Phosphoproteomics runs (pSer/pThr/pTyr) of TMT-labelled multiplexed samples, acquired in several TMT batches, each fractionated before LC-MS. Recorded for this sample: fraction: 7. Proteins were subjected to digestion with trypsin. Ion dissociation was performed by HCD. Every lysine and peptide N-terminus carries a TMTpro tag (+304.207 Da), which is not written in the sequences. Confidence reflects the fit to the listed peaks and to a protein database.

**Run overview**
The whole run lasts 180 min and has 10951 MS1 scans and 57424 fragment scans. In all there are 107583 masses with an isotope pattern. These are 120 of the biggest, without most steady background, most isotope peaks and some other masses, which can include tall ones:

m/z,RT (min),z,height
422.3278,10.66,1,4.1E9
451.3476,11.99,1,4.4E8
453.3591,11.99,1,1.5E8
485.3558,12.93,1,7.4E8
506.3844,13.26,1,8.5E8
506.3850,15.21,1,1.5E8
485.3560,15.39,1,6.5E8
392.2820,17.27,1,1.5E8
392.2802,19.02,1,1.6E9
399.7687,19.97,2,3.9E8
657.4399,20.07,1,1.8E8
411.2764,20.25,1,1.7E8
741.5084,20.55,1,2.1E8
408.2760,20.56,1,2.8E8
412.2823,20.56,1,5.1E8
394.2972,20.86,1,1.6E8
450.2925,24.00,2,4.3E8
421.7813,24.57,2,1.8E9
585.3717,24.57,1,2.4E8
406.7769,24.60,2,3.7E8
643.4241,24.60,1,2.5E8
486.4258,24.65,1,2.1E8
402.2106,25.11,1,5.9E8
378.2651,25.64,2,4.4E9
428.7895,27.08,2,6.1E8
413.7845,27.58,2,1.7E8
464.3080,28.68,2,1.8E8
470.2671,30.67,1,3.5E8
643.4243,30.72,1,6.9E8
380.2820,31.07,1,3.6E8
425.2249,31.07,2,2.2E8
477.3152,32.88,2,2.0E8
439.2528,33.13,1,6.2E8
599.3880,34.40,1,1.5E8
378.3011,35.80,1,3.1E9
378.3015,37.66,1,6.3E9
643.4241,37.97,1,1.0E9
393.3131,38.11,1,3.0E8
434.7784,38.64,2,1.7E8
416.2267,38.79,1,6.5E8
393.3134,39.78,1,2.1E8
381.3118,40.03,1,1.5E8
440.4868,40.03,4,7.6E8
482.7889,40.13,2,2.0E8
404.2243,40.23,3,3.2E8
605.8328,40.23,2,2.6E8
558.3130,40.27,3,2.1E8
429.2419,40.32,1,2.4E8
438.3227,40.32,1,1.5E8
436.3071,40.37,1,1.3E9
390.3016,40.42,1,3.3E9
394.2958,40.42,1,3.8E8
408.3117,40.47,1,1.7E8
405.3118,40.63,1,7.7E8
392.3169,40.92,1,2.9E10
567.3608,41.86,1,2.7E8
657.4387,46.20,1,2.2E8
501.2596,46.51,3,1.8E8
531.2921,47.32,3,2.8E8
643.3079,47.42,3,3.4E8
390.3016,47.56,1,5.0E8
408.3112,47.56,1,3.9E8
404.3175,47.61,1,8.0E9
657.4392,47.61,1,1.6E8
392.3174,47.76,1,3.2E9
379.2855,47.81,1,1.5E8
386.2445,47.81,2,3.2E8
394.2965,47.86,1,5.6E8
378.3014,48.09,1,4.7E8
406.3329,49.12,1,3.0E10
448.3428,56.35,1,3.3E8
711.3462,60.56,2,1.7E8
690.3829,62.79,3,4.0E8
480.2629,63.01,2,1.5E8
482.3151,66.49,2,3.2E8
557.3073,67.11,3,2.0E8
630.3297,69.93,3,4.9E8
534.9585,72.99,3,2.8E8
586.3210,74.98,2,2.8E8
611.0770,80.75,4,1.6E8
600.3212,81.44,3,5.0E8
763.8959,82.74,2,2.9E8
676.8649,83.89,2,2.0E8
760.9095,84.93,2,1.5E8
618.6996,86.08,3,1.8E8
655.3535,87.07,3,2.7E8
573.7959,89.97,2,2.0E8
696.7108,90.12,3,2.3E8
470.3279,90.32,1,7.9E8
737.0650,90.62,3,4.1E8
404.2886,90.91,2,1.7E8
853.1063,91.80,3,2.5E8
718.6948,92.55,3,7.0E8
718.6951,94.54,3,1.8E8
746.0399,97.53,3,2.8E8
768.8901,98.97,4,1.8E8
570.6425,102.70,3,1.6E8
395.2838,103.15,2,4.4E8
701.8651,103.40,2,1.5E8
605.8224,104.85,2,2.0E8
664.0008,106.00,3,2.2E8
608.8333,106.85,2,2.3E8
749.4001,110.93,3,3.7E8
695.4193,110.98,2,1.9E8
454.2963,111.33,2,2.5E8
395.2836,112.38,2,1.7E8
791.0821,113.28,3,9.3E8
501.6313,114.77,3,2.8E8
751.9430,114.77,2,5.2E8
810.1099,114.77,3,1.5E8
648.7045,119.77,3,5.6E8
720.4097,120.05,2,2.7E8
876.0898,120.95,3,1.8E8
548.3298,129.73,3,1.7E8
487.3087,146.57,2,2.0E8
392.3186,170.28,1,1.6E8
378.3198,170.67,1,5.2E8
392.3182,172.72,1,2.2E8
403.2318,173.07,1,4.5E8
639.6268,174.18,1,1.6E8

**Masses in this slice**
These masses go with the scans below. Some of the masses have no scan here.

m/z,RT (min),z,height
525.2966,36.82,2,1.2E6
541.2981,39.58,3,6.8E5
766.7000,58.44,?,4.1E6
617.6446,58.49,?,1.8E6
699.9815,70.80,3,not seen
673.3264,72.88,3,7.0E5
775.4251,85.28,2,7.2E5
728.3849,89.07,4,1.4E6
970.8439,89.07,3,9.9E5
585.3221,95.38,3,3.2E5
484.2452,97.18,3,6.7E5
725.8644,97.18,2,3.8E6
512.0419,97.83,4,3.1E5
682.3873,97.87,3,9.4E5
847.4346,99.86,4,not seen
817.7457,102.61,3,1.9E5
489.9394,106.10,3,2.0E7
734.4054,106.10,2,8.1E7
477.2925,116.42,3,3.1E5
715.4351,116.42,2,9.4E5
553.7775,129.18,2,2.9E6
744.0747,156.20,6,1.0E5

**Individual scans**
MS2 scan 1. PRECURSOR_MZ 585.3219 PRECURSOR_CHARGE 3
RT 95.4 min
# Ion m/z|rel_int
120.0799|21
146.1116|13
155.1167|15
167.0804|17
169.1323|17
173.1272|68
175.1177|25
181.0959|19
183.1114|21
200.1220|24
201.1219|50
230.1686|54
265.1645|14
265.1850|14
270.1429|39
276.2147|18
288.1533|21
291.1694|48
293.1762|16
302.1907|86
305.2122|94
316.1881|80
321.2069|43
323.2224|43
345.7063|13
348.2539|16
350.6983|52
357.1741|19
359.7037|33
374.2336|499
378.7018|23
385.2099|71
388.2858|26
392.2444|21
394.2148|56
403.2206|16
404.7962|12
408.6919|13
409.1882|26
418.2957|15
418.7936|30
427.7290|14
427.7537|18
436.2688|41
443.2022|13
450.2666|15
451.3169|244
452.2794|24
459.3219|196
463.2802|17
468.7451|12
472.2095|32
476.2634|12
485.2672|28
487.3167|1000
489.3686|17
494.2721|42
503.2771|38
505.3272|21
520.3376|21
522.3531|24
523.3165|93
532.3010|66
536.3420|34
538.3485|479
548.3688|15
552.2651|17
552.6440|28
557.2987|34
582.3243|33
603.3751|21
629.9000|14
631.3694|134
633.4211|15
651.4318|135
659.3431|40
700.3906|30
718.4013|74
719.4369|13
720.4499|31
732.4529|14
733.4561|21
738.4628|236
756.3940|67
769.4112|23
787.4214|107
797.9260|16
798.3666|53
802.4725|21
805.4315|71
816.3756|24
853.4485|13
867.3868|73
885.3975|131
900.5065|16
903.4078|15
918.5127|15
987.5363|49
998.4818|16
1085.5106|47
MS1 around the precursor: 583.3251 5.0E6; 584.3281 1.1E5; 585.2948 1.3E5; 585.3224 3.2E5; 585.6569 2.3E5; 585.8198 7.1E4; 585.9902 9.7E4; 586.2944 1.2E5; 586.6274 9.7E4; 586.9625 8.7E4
Best hit: SAS[+79.9663]VSSISLSK
Match probability: 90%
Competing matches: S[+79.9663]ASVSSISLSK [5%]
Explained peaks (best match):
270.1429 int. SSI-H2O
288.1533 int. SSI
305.2122 whole tag
392.2444 b1
451.3169 y1
463.2802 b2
520.3376 y2-H2O
532.3010 b3-H3PO4
538.3485 y2
631.3694 b4-H3PO4
633.4211 y3-H2O
651.4318 y3
718.4013 b5-H3PO4
720.4499 y4-H2O
738.4628 y4
798.3666 b5-H2O
805.4315 b6-H3PO4
816.3756 b5
885.3975 b6-H2O
903.4078 b6
918.5127 b7-H3PO4
998.4818 b7-H2O
1085.5106 b8-H2O

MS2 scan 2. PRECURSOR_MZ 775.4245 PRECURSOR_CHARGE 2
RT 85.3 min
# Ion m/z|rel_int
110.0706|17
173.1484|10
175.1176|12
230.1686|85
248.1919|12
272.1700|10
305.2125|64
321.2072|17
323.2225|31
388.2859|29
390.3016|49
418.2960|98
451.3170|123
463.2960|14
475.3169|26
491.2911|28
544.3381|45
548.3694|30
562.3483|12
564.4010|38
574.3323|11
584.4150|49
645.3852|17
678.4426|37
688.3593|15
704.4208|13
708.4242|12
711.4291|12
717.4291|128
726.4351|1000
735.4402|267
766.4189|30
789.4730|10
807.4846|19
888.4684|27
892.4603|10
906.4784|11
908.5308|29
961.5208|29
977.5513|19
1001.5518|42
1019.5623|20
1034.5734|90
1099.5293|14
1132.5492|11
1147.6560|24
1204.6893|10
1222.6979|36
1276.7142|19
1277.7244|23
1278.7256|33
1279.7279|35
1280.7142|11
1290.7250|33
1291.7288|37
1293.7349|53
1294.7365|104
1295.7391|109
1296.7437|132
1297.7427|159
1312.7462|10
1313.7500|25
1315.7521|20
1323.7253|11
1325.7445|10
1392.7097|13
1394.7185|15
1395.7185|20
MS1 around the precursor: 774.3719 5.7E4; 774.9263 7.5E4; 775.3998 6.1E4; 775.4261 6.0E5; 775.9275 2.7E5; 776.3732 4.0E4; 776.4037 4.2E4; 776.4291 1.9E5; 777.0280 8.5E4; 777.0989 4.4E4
Best hit: IGS[+79.9663]TENLK
Match probability: 80%
Competing matches: IGST[+79.9663]ENLK [15%]
Explained peaks (best match):
305.2125 whole tag
390.3016 a1
418.2960 b1
451.3170 y1
475.3169 b2
544.3381 b3-H3PO4
564.4010 y2
645.3852 b4-H3PO4
678.4426 y3
726.4351 precursor-H3PO4++
766.4189 precursor-H2O++
789.4730 y4-H2O
807.4846 y4
888.4684 b6-H3PO4
908.5308 y5
977.5513 y6-H3PO4
1001.5518 b7-H3PO4
1034.5734 y7-H3PO4
1099.5293 b7
1132.5492 y7

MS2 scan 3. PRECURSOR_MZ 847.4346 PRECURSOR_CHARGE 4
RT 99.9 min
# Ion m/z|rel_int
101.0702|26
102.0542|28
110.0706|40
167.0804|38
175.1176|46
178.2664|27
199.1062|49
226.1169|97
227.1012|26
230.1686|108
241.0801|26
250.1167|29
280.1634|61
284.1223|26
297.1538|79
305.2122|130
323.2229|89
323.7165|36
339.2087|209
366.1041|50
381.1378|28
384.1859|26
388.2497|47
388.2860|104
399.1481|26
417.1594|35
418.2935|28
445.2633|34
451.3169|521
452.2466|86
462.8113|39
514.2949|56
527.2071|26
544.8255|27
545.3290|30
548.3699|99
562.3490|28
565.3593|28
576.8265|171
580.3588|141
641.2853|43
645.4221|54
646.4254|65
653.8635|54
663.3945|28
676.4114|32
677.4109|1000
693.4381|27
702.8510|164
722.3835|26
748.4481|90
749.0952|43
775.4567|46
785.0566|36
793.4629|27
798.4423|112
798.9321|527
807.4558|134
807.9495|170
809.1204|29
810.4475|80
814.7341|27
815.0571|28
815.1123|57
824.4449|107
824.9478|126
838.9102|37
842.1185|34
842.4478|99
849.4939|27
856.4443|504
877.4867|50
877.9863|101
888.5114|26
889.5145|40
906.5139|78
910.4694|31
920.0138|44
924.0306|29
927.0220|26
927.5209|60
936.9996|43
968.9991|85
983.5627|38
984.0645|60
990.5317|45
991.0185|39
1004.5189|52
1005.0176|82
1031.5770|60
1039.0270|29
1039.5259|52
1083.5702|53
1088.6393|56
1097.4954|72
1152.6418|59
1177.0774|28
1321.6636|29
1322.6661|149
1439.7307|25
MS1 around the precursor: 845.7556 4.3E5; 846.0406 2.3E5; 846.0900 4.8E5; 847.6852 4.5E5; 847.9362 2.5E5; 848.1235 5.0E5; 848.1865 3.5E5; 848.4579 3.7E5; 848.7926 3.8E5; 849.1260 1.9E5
Best hit: M[+15.9949]PALRPPS[+79.9663]PGPPLPQASQEEGTAPEK
Match probability: 95%
Competing matches: none in contention
Explained peaks:
101.0702 immonium Q
102.0542 immonium E
199.1062 int. PE-CO
226.1169 int. PQ
227.1012 int. PE
297.1538 int. PQA
305.2122 whole tag
339.2087 y3++
384.1859 int. PQAS
417.1594 int. EEGT
445.2633 b5++
451.3169 y1
452.2466 b1
562.3490 y2-H2O
576.8265 b8-H3PO4++
580.3588 y2
641.2853 int. PQASQE
653.8635 b10-H3PO4++
677.4109 y3
702.8510 b10++
748.4481 y4
807.4558 b13-H3PO4++
849.4939 y5
856.4443 b13++
888.5114 y6-H2O
889.5145 b5
906.5139 y6
920.0138 b15-H3PO4++
968.9991 b15++
1004.5189 b16++
1005.0176 b16++ isotope
1039.0270 b17-H2O++
1039.5259 b17-NH3++
1152.6418 b8-H3PO4

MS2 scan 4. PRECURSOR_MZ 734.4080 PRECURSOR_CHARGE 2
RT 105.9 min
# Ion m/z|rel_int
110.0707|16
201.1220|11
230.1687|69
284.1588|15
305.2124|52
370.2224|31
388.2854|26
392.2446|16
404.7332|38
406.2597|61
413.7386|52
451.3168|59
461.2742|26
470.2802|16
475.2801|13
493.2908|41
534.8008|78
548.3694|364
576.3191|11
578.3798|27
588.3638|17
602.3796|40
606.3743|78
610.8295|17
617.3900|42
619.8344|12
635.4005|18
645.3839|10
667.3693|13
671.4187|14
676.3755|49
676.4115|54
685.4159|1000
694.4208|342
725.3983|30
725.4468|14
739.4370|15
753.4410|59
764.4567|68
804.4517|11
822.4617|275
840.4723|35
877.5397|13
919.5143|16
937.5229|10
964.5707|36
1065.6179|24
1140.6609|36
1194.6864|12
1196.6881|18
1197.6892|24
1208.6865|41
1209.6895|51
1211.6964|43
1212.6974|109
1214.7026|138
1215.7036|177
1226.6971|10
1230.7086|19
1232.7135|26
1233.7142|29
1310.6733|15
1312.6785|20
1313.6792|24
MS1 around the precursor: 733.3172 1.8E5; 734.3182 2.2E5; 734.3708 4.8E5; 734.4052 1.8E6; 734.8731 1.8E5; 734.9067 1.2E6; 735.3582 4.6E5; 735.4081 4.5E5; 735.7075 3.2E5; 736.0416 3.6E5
Best hit: TSLFS[+79.9663]PK
Match probability: 99%
Competing matches: none in contention
Explained peaks:
201.1220 int. SL
305.2124 whole tag
406.2597 b1
451.3168 y1
475.2801 b2-H2O
493.2908 b2
548.3694 y2
578.3798 a3
588.3638 b3-H2O
606.3743 b3
617.3900 y3-H3PO4
685.4159 precursor-H3PO4++
725.3983 precursor-H2O++
725.4468 a4
753.4410 b4
764.4567 y4-H3PO4
822.4617 b5-H3PO4
877.5397 y5-H3PO4
919.5143 b6-H3PO4
964.5707 y6-H3PO4

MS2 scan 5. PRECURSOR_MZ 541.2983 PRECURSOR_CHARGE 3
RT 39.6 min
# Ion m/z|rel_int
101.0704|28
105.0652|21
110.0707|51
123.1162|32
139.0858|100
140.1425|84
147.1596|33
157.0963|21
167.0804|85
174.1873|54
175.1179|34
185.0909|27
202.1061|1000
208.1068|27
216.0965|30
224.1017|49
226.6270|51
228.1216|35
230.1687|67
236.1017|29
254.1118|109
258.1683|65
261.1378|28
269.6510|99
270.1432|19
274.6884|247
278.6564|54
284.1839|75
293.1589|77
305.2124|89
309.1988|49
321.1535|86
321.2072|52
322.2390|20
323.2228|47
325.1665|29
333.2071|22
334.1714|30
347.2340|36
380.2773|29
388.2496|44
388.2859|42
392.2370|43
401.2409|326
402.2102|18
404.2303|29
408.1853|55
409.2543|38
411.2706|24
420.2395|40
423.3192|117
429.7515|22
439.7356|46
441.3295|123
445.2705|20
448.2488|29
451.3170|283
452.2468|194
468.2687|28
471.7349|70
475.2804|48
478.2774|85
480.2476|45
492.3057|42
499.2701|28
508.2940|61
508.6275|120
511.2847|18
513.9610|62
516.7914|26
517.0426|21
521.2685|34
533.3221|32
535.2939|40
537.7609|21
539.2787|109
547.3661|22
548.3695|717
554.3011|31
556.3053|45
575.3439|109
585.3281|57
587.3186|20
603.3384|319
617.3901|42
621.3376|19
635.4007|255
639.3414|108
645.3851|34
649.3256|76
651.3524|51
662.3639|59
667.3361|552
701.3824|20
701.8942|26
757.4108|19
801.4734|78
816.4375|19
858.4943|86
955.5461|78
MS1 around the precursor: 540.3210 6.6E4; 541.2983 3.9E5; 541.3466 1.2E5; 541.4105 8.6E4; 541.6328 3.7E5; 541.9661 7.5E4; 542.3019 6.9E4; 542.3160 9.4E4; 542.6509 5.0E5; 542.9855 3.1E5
Best hit: M[+15.9949]SQPGS[-18.0106]PSPK
Match probability: 65%
Competing matches: M[+15.9949]SQPGSPS[-18.0106]PK [25%]
Explained peaks (best match):
101.0704 immonium Q
139.0858 int. S[-18.0106]P-CO
157.0963 int. PS-CO
167.0804 int. S[-18.0106]P
185.0909 int. PS
216.0965 int. SQ
224.1017 int. PGS[-18.0106]
236.1017 int. S[-18.0106]PS-H2O
254.1118 int. S[-18.0106]PS
274.6884 y2++
305.2124 whole tag
309.1988 y3-H2O++
321.1535 int. PGS[-18.0106]P
392.2370 y5-H2O++
401.2409 y5++
408.1853 int. PGS[-18.0106]PS
429.7515 y6++
451.3170 y1
452.2468 b1
475.2804 b2-CH4SO
478.2774 y7++
511.2847 a2
521.2685 b2-H2O
535.2939 precursor-H2O+++
539.2787 b2
548.3695 y2
603.3384 b3-CH4SO
617.3901 y3-H2O
635.4007 y3
639.3414 a3
649.3256 b3-H2O
667.3361 b3
757.4108 b5-CH4SO
801.4734 y5
858.4943 y6
955.5461 y7

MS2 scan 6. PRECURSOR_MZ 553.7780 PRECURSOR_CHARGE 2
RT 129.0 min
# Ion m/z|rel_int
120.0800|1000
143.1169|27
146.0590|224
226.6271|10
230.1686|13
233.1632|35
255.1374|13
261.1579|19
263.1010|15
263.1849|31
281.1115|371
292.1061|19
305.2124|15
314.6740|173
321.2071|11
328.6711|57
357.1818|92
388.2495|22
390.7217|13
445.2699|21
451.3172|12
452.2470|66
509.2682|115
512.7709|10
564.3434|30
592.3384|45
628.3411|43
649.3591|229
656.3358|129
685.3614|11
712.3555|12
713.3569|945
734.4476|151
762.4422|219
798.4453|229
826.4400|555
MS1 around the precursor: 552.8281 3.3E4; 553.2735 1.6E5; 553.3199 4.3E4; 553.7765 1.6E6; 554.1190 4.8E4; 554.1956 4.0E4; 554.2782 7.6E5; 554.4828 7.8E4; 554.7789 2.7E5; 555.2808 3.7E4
Best hit: M[+15.9949]GFGLFD
Match probability: 99%
Competing matches: none in contention
Explained peaks:
120.0800 immonium F
233.1632 int. LF-CO
261.1579 int. LF
263.1010 y2-H2O
281.1115 y2
305.2124 whole tag
445.2699 b2-CH4SO
452.2470 b1
509.2682 b2
592.3384 b3-CH4SO
628.3411 a3
649.3591 b4-CH4SO
656.3358 b3
685.3614 a4
713.3569 b4
762.4422 b5-CH4SO
798.4453 a5
826.4400 b5

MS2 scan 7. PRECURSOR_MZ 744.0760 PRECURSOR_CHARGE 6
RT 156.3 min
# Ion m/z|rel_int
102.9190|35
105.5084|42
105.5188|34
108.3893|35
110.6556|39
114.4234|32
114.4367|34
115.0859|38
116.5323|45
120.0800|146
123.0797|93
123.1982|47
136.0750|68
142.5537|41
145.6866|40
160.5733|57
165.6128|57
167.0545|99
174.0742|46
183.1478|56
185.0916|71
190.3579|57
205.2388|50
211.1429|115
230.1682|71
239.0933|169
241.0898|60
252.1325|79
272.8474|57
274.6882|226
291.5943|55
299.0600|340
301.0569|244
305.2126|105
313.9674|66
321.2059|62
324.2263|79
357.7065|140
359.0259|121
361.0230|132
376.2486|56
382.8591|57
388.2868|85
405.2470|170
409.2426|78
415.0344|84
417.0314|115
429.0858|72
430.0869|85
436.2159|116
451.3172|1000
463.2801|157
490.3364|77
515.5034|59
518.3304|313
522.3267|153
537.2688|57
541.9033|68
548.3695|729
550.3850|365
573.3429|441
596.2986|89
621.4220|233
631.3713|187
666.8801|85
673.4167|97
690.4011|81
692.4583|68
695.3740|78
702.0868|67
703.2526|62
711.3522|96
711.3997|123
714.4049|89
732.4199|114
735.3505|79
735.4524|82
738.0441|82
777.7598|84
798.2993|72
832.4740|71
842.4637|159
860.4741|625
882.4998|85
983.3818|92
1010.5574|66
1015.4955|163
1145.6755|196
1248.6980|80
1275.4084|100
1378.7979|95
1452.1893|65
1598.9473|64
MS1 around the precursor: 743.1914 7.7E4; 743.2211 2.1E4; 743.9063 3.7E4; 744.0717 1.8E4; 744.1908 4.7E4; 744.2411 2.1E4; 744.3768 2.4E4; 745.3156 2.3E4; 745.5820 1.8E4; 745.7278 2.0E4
Best hit: ASPATQPPPLLPPST[+79.9663]PGPDATVVGSAPTPLLPPSATAAVK via the M+2 peak
Match probability: 30%
Competing matches: ASPATQPPPLLPPSTPGPDATVVGSAPT[+79.9663]PLLPPSATAAVK via the M+2 peak [25%]; ASPATQPPPLLPPS[+79.9663]TPGPDATVVGSAPTPLLPPSATAAVK via the M+2 peak [15%]; ASPATQPPPLLPPSTPGPDATVVGS[+79.9663]APTPLLPPSATAAVK via the M+2 peak [10%]
Explained peaks (best match):
252.1325 int. PGP
305.2126 whole tag
324.2263 int. PLL
376.2486 b1
405.2470 int. PPPL
409.2426 int. PTPL
451.3172 y1
463.2801 b2
518.3304 int. PPPLL
522.3267 int. PTPLL
550.3850 y2
573.3429 y9++
621.4220 y3
631.3713 b4
692.4583 y4
714.4049 b5-H2O
732.4199 b5
832.4740 a6
842.4637 b6-H2O
860.4741 b6
1145.6755 y9

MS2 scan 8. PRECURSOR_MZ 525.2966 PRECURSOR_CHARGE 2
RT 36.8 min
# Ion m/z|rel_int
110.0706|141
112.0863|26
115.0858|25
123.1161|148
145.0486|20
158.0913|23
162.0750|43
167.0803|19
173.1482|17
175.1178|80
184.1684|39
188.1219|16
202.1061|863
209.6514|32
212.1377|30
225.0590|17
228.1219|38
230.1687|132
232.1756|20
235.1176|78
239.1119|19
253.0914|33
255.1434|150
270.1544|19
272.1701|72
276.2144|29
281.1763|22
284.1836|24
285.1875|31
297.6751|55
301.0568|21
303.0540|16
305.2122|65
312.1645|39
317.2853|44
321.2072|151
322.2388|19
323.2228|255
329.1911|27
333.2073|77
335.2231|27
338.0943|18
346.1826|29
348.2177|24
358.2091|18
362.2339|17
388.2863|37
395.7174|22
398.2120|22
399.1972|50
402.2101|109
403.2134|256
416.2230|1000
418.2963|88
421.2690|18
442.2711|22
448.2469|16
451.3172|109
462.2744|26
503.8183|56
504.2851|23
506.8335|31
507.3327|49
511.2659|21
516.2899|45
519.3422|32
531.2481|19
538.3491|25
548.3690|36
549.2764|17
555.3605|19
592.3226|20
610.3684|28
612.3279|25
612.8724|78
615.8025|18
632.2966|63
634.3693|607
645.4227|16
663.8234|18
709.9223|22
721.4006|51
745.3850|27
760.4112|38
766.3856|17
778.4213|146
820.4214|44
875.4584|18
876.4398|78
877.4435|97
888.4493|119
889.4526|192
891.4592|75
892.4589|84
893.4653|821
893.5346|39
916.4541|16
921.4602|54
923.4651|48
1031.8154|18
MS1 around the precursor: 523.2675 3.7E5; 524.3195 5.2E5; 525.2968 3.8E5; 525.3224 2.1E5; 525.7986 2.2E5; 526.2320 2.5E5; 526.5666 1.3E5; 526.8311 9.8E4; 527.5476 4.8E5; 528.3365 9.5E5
Best hit: ITDSGPR
Match probability: 99%
Competing matches: none in contention
Explained peaks:
112.0863 immonium R-NH3
158.0913 y1-NH3
175.1178 y1
255.1434 y2-NH3
272.1701 y2
305.2122 whole tag
312.1645 y3-NH3
329.1911 y3
398.2120 y4-H2O
399.1972 y4-NH3
416.2230 y4
418.2963 b1
516.2899 precursor-H2O++
519.3422 b2
531.2481 y5
632.2966 y6
634.3693 b3
721.4006 b4
760.4112 b5-H2O
778.4213 b5

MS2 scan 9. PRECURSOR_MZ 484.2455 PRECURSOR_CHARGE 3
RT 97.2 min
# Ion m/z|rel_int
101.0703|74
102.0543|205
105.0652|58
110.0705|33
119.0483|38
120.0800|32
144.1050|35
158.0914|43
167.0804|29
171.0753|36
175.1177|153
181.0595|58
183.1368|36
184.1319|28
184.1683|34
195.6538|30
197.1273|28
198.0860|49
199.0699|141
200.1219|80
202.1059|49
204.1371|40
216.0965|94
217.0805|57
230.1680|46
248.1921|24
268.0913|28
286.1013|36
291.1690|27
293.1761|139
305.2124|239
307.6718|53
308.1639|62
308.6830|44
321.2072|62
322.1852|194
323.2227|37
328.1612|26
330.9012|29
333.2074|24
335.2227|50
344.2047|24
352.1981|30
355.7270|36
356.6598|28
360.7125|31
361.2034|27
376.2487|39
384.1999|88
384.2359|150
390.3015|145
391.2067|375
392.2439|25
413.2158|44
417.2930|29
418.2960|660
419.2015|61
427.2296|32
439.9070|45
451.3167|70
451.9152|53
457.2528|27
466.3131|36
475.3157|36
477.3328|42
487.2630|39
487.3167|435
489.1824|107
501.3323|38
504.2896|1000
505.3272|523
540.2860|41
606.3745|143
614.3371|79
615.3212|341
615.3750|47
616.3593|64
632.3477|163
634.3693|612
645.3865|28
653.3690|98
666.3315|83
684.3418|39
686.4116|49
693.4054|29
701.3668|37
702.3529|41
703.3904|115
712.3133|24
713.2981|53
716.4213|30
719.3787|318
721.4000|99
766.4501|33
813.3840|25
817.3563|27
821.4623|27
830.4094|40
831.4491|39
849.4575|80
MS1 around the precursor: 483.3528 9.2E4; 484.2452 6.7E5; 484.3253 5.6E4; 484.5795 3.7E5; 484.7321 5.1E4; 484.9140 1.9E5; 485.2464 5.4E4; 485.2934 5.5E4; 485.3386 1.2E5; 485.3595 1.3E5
Best hit: LSESQLS[+79.9663]FR
Match probability: 99%
Competing matches: none in contention
Explained peaks:
101.0703 immonium Q
102.0543 immonium E
120.0800 immonium F
158.0914 y1-NH3
175.1177 y1
198.0860 int. SQ-H2O
199.0699 int. SE-H2O
216.0965 int. SQ
217.0805 int. SE
305.2124 whole tag
322.1852 y2
356.6598 y5-H2O++
390.3015 a1
391.2067 y3-H3PO4
418.2960 b1
477.3328 a2
487.3167 b2-H2O
489.1824 y3
504.2896 y4-H3PO4
505.3272 b2
606.3745 a3
616.3593 b3-H2O
632.3477 y5-H3PO4
634.3693 b3
693.4054 a4
703.3904 b4-H2O
712.3133 y5-H2O
713.2981 y5-NH3
719.3787 y6-H3PO4
721.4000 b4
817.3563 y6
821.4623 a5
831.4491 b5-H2O
849.4575 b5

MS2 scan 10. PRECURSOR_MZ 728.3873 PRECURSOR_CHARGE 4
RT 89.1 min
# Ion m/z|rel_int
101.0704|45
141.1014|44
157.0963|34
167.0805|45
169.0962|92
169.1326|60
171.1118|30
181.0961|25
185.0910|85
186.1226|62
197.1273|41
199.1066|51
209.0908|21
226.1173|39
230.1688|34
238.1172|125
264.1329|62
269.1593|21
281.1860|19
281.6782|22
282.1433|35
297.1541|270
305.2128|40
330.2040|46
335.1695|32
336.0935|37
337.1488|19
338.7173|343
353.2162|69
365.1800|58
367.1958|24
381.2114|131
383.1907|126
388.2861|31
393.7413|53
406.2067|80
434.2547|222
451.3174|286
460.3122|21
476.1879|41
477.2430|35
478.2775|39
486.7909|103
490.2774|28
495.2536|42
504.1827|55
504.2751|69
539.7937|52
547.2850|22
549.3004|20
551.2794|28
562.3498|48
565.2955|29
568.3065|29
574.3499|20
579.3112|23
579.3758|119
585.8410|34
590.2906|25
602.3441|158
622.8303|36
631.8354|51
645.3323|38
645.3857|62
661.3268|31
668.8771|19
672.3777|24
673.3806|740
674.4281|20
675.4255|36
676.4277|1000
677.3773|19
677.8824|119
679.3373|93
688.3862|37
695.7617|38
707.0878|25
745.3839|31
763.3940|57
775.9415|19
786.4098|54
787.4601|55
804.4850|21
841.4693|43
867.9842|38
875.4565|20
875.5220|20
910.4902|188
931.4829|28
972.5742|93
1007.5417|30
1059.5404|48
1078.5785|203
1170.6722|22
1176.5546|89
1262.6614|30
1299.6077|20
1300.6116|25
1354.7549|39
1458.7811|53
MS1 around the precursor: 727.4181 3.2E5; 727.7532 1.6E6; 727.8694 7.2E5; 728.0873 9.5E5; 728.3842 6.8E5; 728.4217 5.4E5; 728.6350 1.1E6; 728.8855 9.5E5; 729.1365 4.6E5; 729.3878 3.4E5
Best hit: EPAAPAS[+79.9663]PAPSPVPSPTPAQPQK
Match probability: 99%
Competing matches: none in contention
Explained peaks:
101.0704 immonium Q
141.1014 int. PA-CO
157.0963 int. PS-CO
167.0805 int. PS-H2O
169.0962 int. PA
169.1326 int. PV-CO
171.1118 int. PT-CO
181.0961 int. PT-H2O
185.0910 int. PS
197.1273 int. PV
199.1066 int. PT
226.1173 int. QP
264.1329 int. PSP-H2O
281.6782 y2-NH3++
282.1433 int. PSP
297.1541 int. PAQ
305.2128 whole tag
330.2040 y3-NH3++
336.0935 int. PAS[+79.9663]
338.7173 y3++
367.1958 int. PTPA
381.2114 int. PSPV
383.1907 int. PSPT
434.2547 b1
451.3174 y1
478.2775 y6-NH3++
486.7909 y6++
495.2536 int. PTPAQ
504.1827 int. PAS[+79.9663]PA
549.3004 int. PAPSPV
551.2794 int. PSPTPA
562.3498 y2-NH3
565.2955 int. PSPVPS
574.3499 a3
579.3112 int. PVPSPT
579.3758 y2
585.8410 y8++
602.3441 b3
645.3857 a4
668.8771 y10-H2O++
673.3806 b4
676.4277 y3
677.8824 y10++
775.9415 y12++
787.4601 y4-NH3
804.4850 y4
841.4693 b6
867.9842 y14++
875.5220 y5
910.4902 b7-H3PO4
972.5742 y6
1007.5417 b8-H3PO4
1078.5785 b9-H3PO4
1170.6722 y8
1176.5546 b9
1262.6614 b11-H3PO4
1354.7549 y10
1458.7811 b13-H3PO4

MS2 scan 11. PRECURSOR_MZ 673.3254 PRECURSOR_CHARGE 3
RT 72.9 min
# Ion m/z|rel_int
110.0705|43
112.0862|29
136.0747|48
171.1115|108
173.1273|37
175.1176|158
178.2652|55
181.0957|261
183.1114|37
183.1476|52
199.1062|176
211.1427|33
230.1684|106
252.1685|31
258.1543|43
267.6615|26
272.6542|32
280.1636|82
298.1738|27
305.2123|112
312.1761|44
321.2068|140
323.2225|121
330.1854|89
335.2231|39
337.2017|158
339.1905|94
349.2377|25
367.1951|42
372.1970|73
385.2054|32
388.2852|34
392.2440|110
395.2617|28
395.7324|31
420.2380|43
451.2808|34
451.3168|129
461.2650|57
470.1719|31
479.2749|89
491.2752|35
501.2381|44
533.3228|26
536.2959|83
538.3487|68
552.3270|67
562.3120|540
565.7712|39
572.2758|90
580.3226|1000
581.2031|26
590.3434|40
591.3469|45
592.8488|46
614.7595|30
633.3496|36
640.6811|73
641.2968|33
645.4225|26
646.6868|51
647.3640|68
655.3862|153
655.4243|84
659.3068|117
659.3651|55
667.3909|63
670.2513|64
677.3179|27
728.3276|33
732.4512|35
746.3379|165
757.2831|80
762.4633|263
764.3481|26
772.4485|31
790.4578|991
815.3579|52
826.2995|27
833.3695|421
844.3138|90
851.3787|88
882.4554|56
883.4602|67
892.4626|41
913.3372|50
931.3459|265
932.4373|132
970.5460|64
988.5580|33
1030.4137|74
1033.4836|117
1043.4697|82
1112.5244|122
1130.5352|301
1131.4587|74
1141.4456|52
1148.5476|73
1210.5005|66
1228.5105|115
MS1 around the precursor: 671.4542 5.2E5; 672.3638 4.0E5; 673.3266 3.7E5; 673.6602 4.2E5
Best hit: SSTPLPTVSSSAENT[+79.9663]R
Match probability: 99%
Competing matches: none in contention
Explained peaks:
112.0862 immonium R-NH3
171.1115 int. TP-CO
175.1176 y1
181.0957 int. TP-H2O
183.1476 int. PL-CO
199.1062 int. TP
211.1427 int. PL
258.1543 y2-H3PO4
280.1636 int. PTV-H2O
298.1738 int. PTV
305.2123 whole tag
372.1970 y3-H3PO4
385.2054 int. PTVS
392.2440 b1
451.2808 a2
461.2650 b2-H2O
470.1719 y3
479.2749 b2
501.2381 y4-H3PO4
552.3270 a3
562.3120 b3-H2O
565.7712 y11-H3PO4++
572.2758 y5-H3PO4
580.3226 b3
581.2031 y4-H2O
614.7595 y11++
659.3068 y6-H3PO4
659.3651 b4-H2O
670.2513 y5
746.3379 y7-H3PO4
757.2831 y6
762.4633 a5
772.4485 b5-H2O
790.4578 b5
826.2995 y7-H2O
833.3695 y8-H3PO4
844.3138 y7
913.3372 y8-H2O
931.3459 y8
932.4373 y9-H3PO4
970.5460 b7-H2O
988.5580 b7
1030.4137 y9
1033.4836 y10-H3PO4
1130.5352 y11-H3PO4
1131.4587 y10
1210.5005 y11-H2O
1228.5105 y11

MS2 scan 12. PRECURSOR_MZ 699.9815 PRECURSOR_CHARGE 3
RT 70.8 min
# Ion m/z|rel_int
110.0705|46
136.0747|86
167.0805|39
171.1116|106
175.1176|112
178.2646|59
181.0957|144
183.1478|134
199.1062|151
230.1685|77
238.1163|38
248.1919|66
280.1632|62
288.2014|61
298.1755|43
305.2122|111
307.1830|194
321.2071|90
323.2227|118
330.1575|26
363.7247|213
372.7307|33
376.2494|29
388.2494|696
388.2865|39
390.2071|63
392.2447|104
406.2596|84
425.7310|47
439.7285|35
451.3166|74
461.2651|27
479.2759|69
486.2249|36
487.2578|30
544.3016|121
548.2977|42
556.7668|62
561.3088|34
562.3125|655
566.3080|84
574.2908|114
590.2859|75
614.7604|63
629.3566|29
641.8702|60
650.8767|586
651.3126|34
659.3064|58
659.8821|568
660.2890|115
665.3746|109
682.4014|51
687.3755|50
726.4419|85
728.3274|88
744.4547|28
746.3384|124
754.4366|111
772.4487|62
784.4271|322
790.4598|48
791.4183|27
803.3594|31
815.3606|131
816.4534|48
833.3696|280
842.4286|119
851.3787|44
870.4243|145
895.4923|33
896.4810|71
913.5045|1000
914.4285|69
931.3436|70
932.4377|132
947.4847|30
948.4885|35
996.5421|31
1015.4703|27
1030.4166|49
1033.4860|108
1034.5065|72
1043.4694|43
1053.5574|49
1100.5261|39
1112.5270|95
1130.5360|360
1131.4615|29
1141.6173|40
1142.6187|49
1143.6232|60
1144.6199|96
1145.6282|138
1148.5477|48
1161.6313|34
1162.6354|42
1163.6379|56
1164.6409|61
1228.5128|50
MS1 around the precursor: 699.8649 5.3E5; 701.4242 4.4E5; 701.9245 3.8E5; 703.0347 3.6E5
Against scan 11, the neutral mass is about 79.97 Da heavier. The peaks in common include scan 11's b1, b2, y1, y8, y9, y10, y11 and y11++. Shifted by that mass: scan 11's b3 to 660.2890, b5 to 870.4243.
Best hit: SST[+79.9663]PLPTVSSS[+79.9663]AENTR
Match probability: 90%
Competing matches: none in contention
Explained peaks:
175.1176 y1
280.1632 int. PTV-H2O
298.1755 int. PTV
305.2122 whole tag
330.1575 y6-H3PO4++
390.2071 y3
392.2447 b1
461.2651 b2-H2O
479.2759 b2
562.3125 b3-H3PO4
590.2859 y5
614.7604 y11++
659.3064 y6-H3PO4
660.2890 b3
746.3384 y7-H3PO4
772.4487 b5-H3PO4
833.3696 y8-H3PO4
842.4286 a5
870.4243 b5
931.3436 y8
932.4377 y9-H3PO4
1030.4166 y9
1033.4860 y10-H3PO4
1130.5360 y11-H3PO4
1131.4615 y10
1228.5128 y11

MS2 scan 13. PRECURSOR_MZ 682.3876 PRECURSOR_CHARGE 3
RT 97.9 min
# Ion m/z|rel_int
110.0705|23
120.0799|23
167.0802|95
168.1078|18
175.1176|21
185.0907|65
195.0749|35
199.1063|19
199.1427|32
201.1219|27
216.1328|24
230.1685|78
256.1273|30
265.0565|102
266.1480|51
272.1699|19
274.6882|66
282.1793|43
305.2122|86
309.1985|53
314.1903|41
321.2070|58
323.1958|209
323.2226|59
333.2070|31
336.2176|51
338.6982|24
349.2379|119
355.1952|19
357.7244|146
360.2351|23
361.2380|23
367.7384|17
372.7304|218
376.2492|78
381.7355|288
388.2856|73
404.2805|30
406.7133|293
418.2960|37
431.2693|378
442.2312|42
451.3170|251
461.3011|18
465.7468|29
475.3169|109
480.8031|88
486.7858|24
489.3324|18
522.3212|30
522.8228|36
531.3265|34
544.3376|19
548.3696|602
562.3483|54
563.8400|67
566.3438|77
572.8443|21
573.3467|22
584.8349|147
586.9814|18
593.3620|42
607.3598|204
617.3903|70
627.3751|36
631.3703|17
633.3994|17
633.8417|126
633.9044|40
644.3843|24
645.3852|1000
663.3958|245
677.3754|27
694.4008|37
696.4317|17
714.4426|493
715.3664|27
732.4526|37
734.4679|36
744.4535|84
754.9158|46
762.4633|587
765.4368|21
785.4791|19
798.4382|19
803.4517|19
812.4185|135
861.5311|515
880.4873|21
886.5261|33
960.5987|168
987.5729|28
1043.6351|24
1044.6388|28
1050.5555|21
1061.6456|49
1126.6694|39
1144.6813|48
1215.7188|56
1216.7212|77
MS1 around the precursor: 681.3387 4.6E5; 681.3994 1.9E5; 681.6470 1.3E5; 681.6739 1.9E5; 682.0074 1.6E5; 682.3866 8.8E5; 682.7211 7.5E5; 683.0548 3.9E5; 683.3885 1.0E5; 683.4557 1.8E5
Best hit: AVSTVVVTTAPS[+79.9663]PK
Match probability: 99%
Competing matches: none in contention
Explained peaks:
199.1427 int. VV
201.1219 int. TV
265.0565 int. PS[+79.9663]
274.6882 y2++
305.2122 whole tag
309.1985 y3-H3PO4++
357.7244 y4-H3PO4++
376.2492 b1
406.7133 y4++
442.2312 y5++
451.3170 y1
475.3169 b2
544.3376 b3-H2O
548.3696 y2
562.3483 b3
593.3620 y9-H3PO4++
617.3903 y3-H3PO4
645.3852 b4-H2O
663.3958 b4
714.4426 y4-H3PO4
715.3664 y3
734.4679 a5
744.4535 b5-H2O
762.4633 b5
785.4791 y5-H3PO4
812.4185 y4
861.5311 b6
886.5261 y6-H3PO4
960.5987 b7
987.5729 y7-H3PO4
1043.6351 b8-H2O
1044.6388 b8-H2O isotope
1061.6456 b8
1144.6813 b9-H2O
1215.7188 b10-H2O
1216.7212 b10-H2O isotope

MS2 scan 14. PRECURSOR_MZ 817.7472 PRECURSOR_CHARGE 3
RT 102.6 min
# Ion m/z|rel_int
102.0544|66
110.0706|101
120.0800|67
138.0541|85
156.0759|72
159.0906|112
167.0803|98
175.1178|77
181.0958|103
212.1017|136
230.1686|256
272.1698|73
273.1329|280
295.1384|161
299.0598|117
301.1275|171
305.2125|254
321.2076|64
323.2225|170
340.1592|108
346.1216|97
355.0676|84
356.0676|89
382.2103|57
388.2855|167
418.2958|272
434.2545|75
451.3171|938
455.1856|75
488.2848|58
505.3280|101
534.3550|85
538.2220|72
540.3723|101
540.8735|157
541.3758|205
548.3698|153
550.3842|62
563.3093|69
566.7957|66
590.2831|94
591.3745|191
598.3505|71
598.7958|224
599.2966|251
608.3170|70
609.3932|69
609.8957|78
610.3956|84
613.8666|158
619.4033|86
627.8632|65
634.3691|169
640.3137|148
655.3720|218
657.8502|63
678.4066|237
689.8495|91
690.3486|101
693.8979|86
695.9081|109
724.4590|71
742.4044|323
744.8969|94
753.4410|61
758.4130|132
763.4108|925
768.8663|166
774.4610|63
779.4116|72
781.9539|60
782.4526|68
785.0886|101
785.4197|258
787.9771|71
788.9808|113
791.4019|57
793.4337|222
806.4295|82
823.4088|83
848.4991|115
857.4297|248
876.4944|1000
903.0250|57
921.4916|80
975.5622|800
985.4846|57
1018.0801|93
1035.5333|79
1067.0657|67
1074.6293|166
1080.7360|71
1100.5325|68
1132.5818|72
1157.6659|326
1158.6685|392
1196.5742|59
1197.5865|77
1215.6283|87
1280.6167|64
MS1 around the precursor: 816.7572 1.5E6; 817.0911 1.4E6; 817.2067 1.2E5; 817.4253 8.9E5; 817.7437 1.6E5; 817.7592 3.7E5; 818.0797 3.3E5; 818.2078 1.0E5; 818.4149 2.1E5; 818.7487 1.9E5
Best hit: LSEEIVVT[+79.9663]PNQDSGM[+15.9949]K
Match probability: 99%
Competing matches: none in contention
Explained peaks:
102.0544 immonium E
212.1017 int. PN
305.2125 whole tag
340.1592 int. PNQ
346.1216 int. SEE
418.2958 b1
451.3171 y1
455.1856 int. PNQD
505.3280 b2
534.3550 y2-CH4SO
566.7957 y8-CH4SO++
590.2831 y8-NH3++
591.3745 y3-CH4SO
598.3505 y2
598.7958 y8++
599.2966 y8++ isotope
634.3691 b3
640.3137 y9-H3PO4++
655.3720 y3
678.4066 y4-CH4SO
689.8495 y10-H3PO4++
690.3486 y10-H3PO4++ isotope
742.4044 y4
763.4108 b4
785.0886 precursor-H3PO4+++
785.4197 precursor-H3PO4+++ isotope
793.4337 y5-CH4SO
848.4991 a5
857.4297 y5
876.4944 b5
921.4916 y6-CH4SO
975.5622 b6
985.4846 y6
1035.5333 y7-CH4SO
1074.6293 b7
1132.5818 y8-CH4SO
1157.6659 b8-H3PO4
1158.6685 b8-H3PO4 isotope
1196.5742 y8
1197.5865 y8 isotope

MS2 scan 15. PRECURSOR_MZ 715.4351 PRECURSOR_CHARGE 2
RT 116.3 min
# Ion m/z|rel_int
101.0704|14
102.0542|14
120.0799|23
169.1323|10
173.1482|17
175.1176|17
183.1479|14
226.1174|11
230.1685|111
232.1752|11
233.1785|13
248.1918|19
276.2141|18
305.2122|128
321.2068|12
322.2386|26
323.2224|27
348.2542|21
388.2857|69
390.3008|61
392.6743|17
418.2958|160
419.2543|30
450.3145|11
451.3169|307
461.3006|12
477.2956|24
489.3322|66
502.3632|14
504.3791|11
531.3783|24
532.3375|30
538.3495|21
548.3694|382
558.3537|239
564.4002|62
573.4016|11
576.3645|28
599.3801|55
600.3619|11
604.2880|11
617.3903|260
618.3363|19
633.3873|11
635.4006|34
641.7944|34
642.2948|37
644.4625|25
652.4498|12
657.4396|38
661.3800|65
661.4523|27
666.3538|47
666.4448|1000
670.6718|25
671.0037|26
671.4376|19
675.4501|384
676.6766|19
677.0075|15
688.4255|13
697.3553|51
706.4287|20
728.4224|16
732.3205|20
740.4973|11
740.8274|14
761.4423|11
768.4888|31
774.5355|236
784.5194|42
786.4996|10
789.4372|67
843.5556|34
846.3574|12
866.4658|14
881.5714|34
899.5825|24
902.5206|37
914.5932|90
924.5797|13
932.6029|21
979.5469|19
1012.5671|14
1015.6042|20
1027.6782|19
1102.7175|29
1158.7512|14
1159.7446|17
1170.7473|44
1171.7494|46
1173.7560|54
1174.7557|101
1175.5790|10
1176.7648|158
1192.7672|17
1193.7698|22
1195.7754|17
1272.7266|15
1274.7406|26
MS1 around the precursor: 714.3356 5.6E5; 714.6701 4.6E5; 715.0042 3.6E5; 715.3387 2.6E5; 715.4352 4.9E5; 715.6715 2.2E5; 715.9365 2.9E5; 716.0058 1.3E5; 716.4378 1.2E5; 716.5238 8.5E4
Best hit: IAS[+79.9663]LIPK
Match probability: 85%
Competing matches: none in contention
Explained peaks:
305.2122 whole tag
390.3008 a1
418.2958 b1
451.3169 y1
489.3322 b2
548.3694 y2
558.3537 b3-H3PO4
661.4523 y3
666.4448 precursor-H3PO4++
671.4376 b4-H3PO4
706.4287 precursor-H2O++
774.5355 y4
784.5194 b5-H3PO4
843.5556 y5-H3PO4
881.5714 b6-H3PO4
914.5932 y6-H3PO4
979.5469 b6
1012.5671 y6

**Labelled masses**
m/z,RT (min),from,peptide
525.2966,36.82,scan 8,ITDSGPR
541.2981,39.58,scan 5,M[+15.9949]SQPGS[-18.0106]PSPK (site uncertain)
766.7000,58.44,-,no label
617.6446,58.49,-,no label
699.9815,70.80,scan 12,SST[+79.9663]PLPTVSSS[+79.9663]AENTR
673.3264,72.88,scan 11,SSTPLPTVSSSAENT[+79.9663]R
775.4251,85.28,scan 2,IGS[+79.9663]TENLK (site uncertain)
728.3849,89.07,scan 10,EPAAPAS[+79.9663]PAPSPVPSPTPAQPQK
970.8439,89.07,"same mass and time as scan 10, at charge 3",EPAAPAS[+79.9663]PAPSPVPSPTPAQPQK
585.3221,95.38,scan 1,SAS[+79.9663]VSSISLSK (site uncertain)
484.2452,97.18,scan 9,LSESQLS[+79.9663]FR
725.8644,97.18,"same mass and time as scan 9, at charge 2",LSESQLS[+79.9663]FR
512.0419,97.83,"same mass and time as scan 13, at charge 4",AVSTVVVTTAPS[+79.9663]PK
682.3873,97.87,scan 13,AVSTVVVTTAPS[+79.9663]PK
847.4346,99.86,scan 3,M[+15.9949]PALRPPS[+79.9663]PGPPLPQASQEEGTAPEK
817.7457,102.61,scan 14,LSEEIVVT[+79.9663]PNQDSGM[+15.9949]K
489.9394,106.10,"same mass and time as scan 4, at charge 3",TSLFS[+79.9663]PK
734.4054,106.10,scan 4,TSLFS[+79.9663]PK
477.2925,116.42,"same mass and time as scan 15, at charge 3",IAS[+79.9663]LIPK
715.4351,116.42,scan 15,IAS[+79.9663]LIPK
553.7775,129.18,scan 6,M[+15.9949]GFGLFD
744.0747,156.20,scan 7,ASPATQPPPLLPPST[+79.9663]PGPDATVVGSAPTPLLPPSATAAVK via the M+2 peak (site uncertain)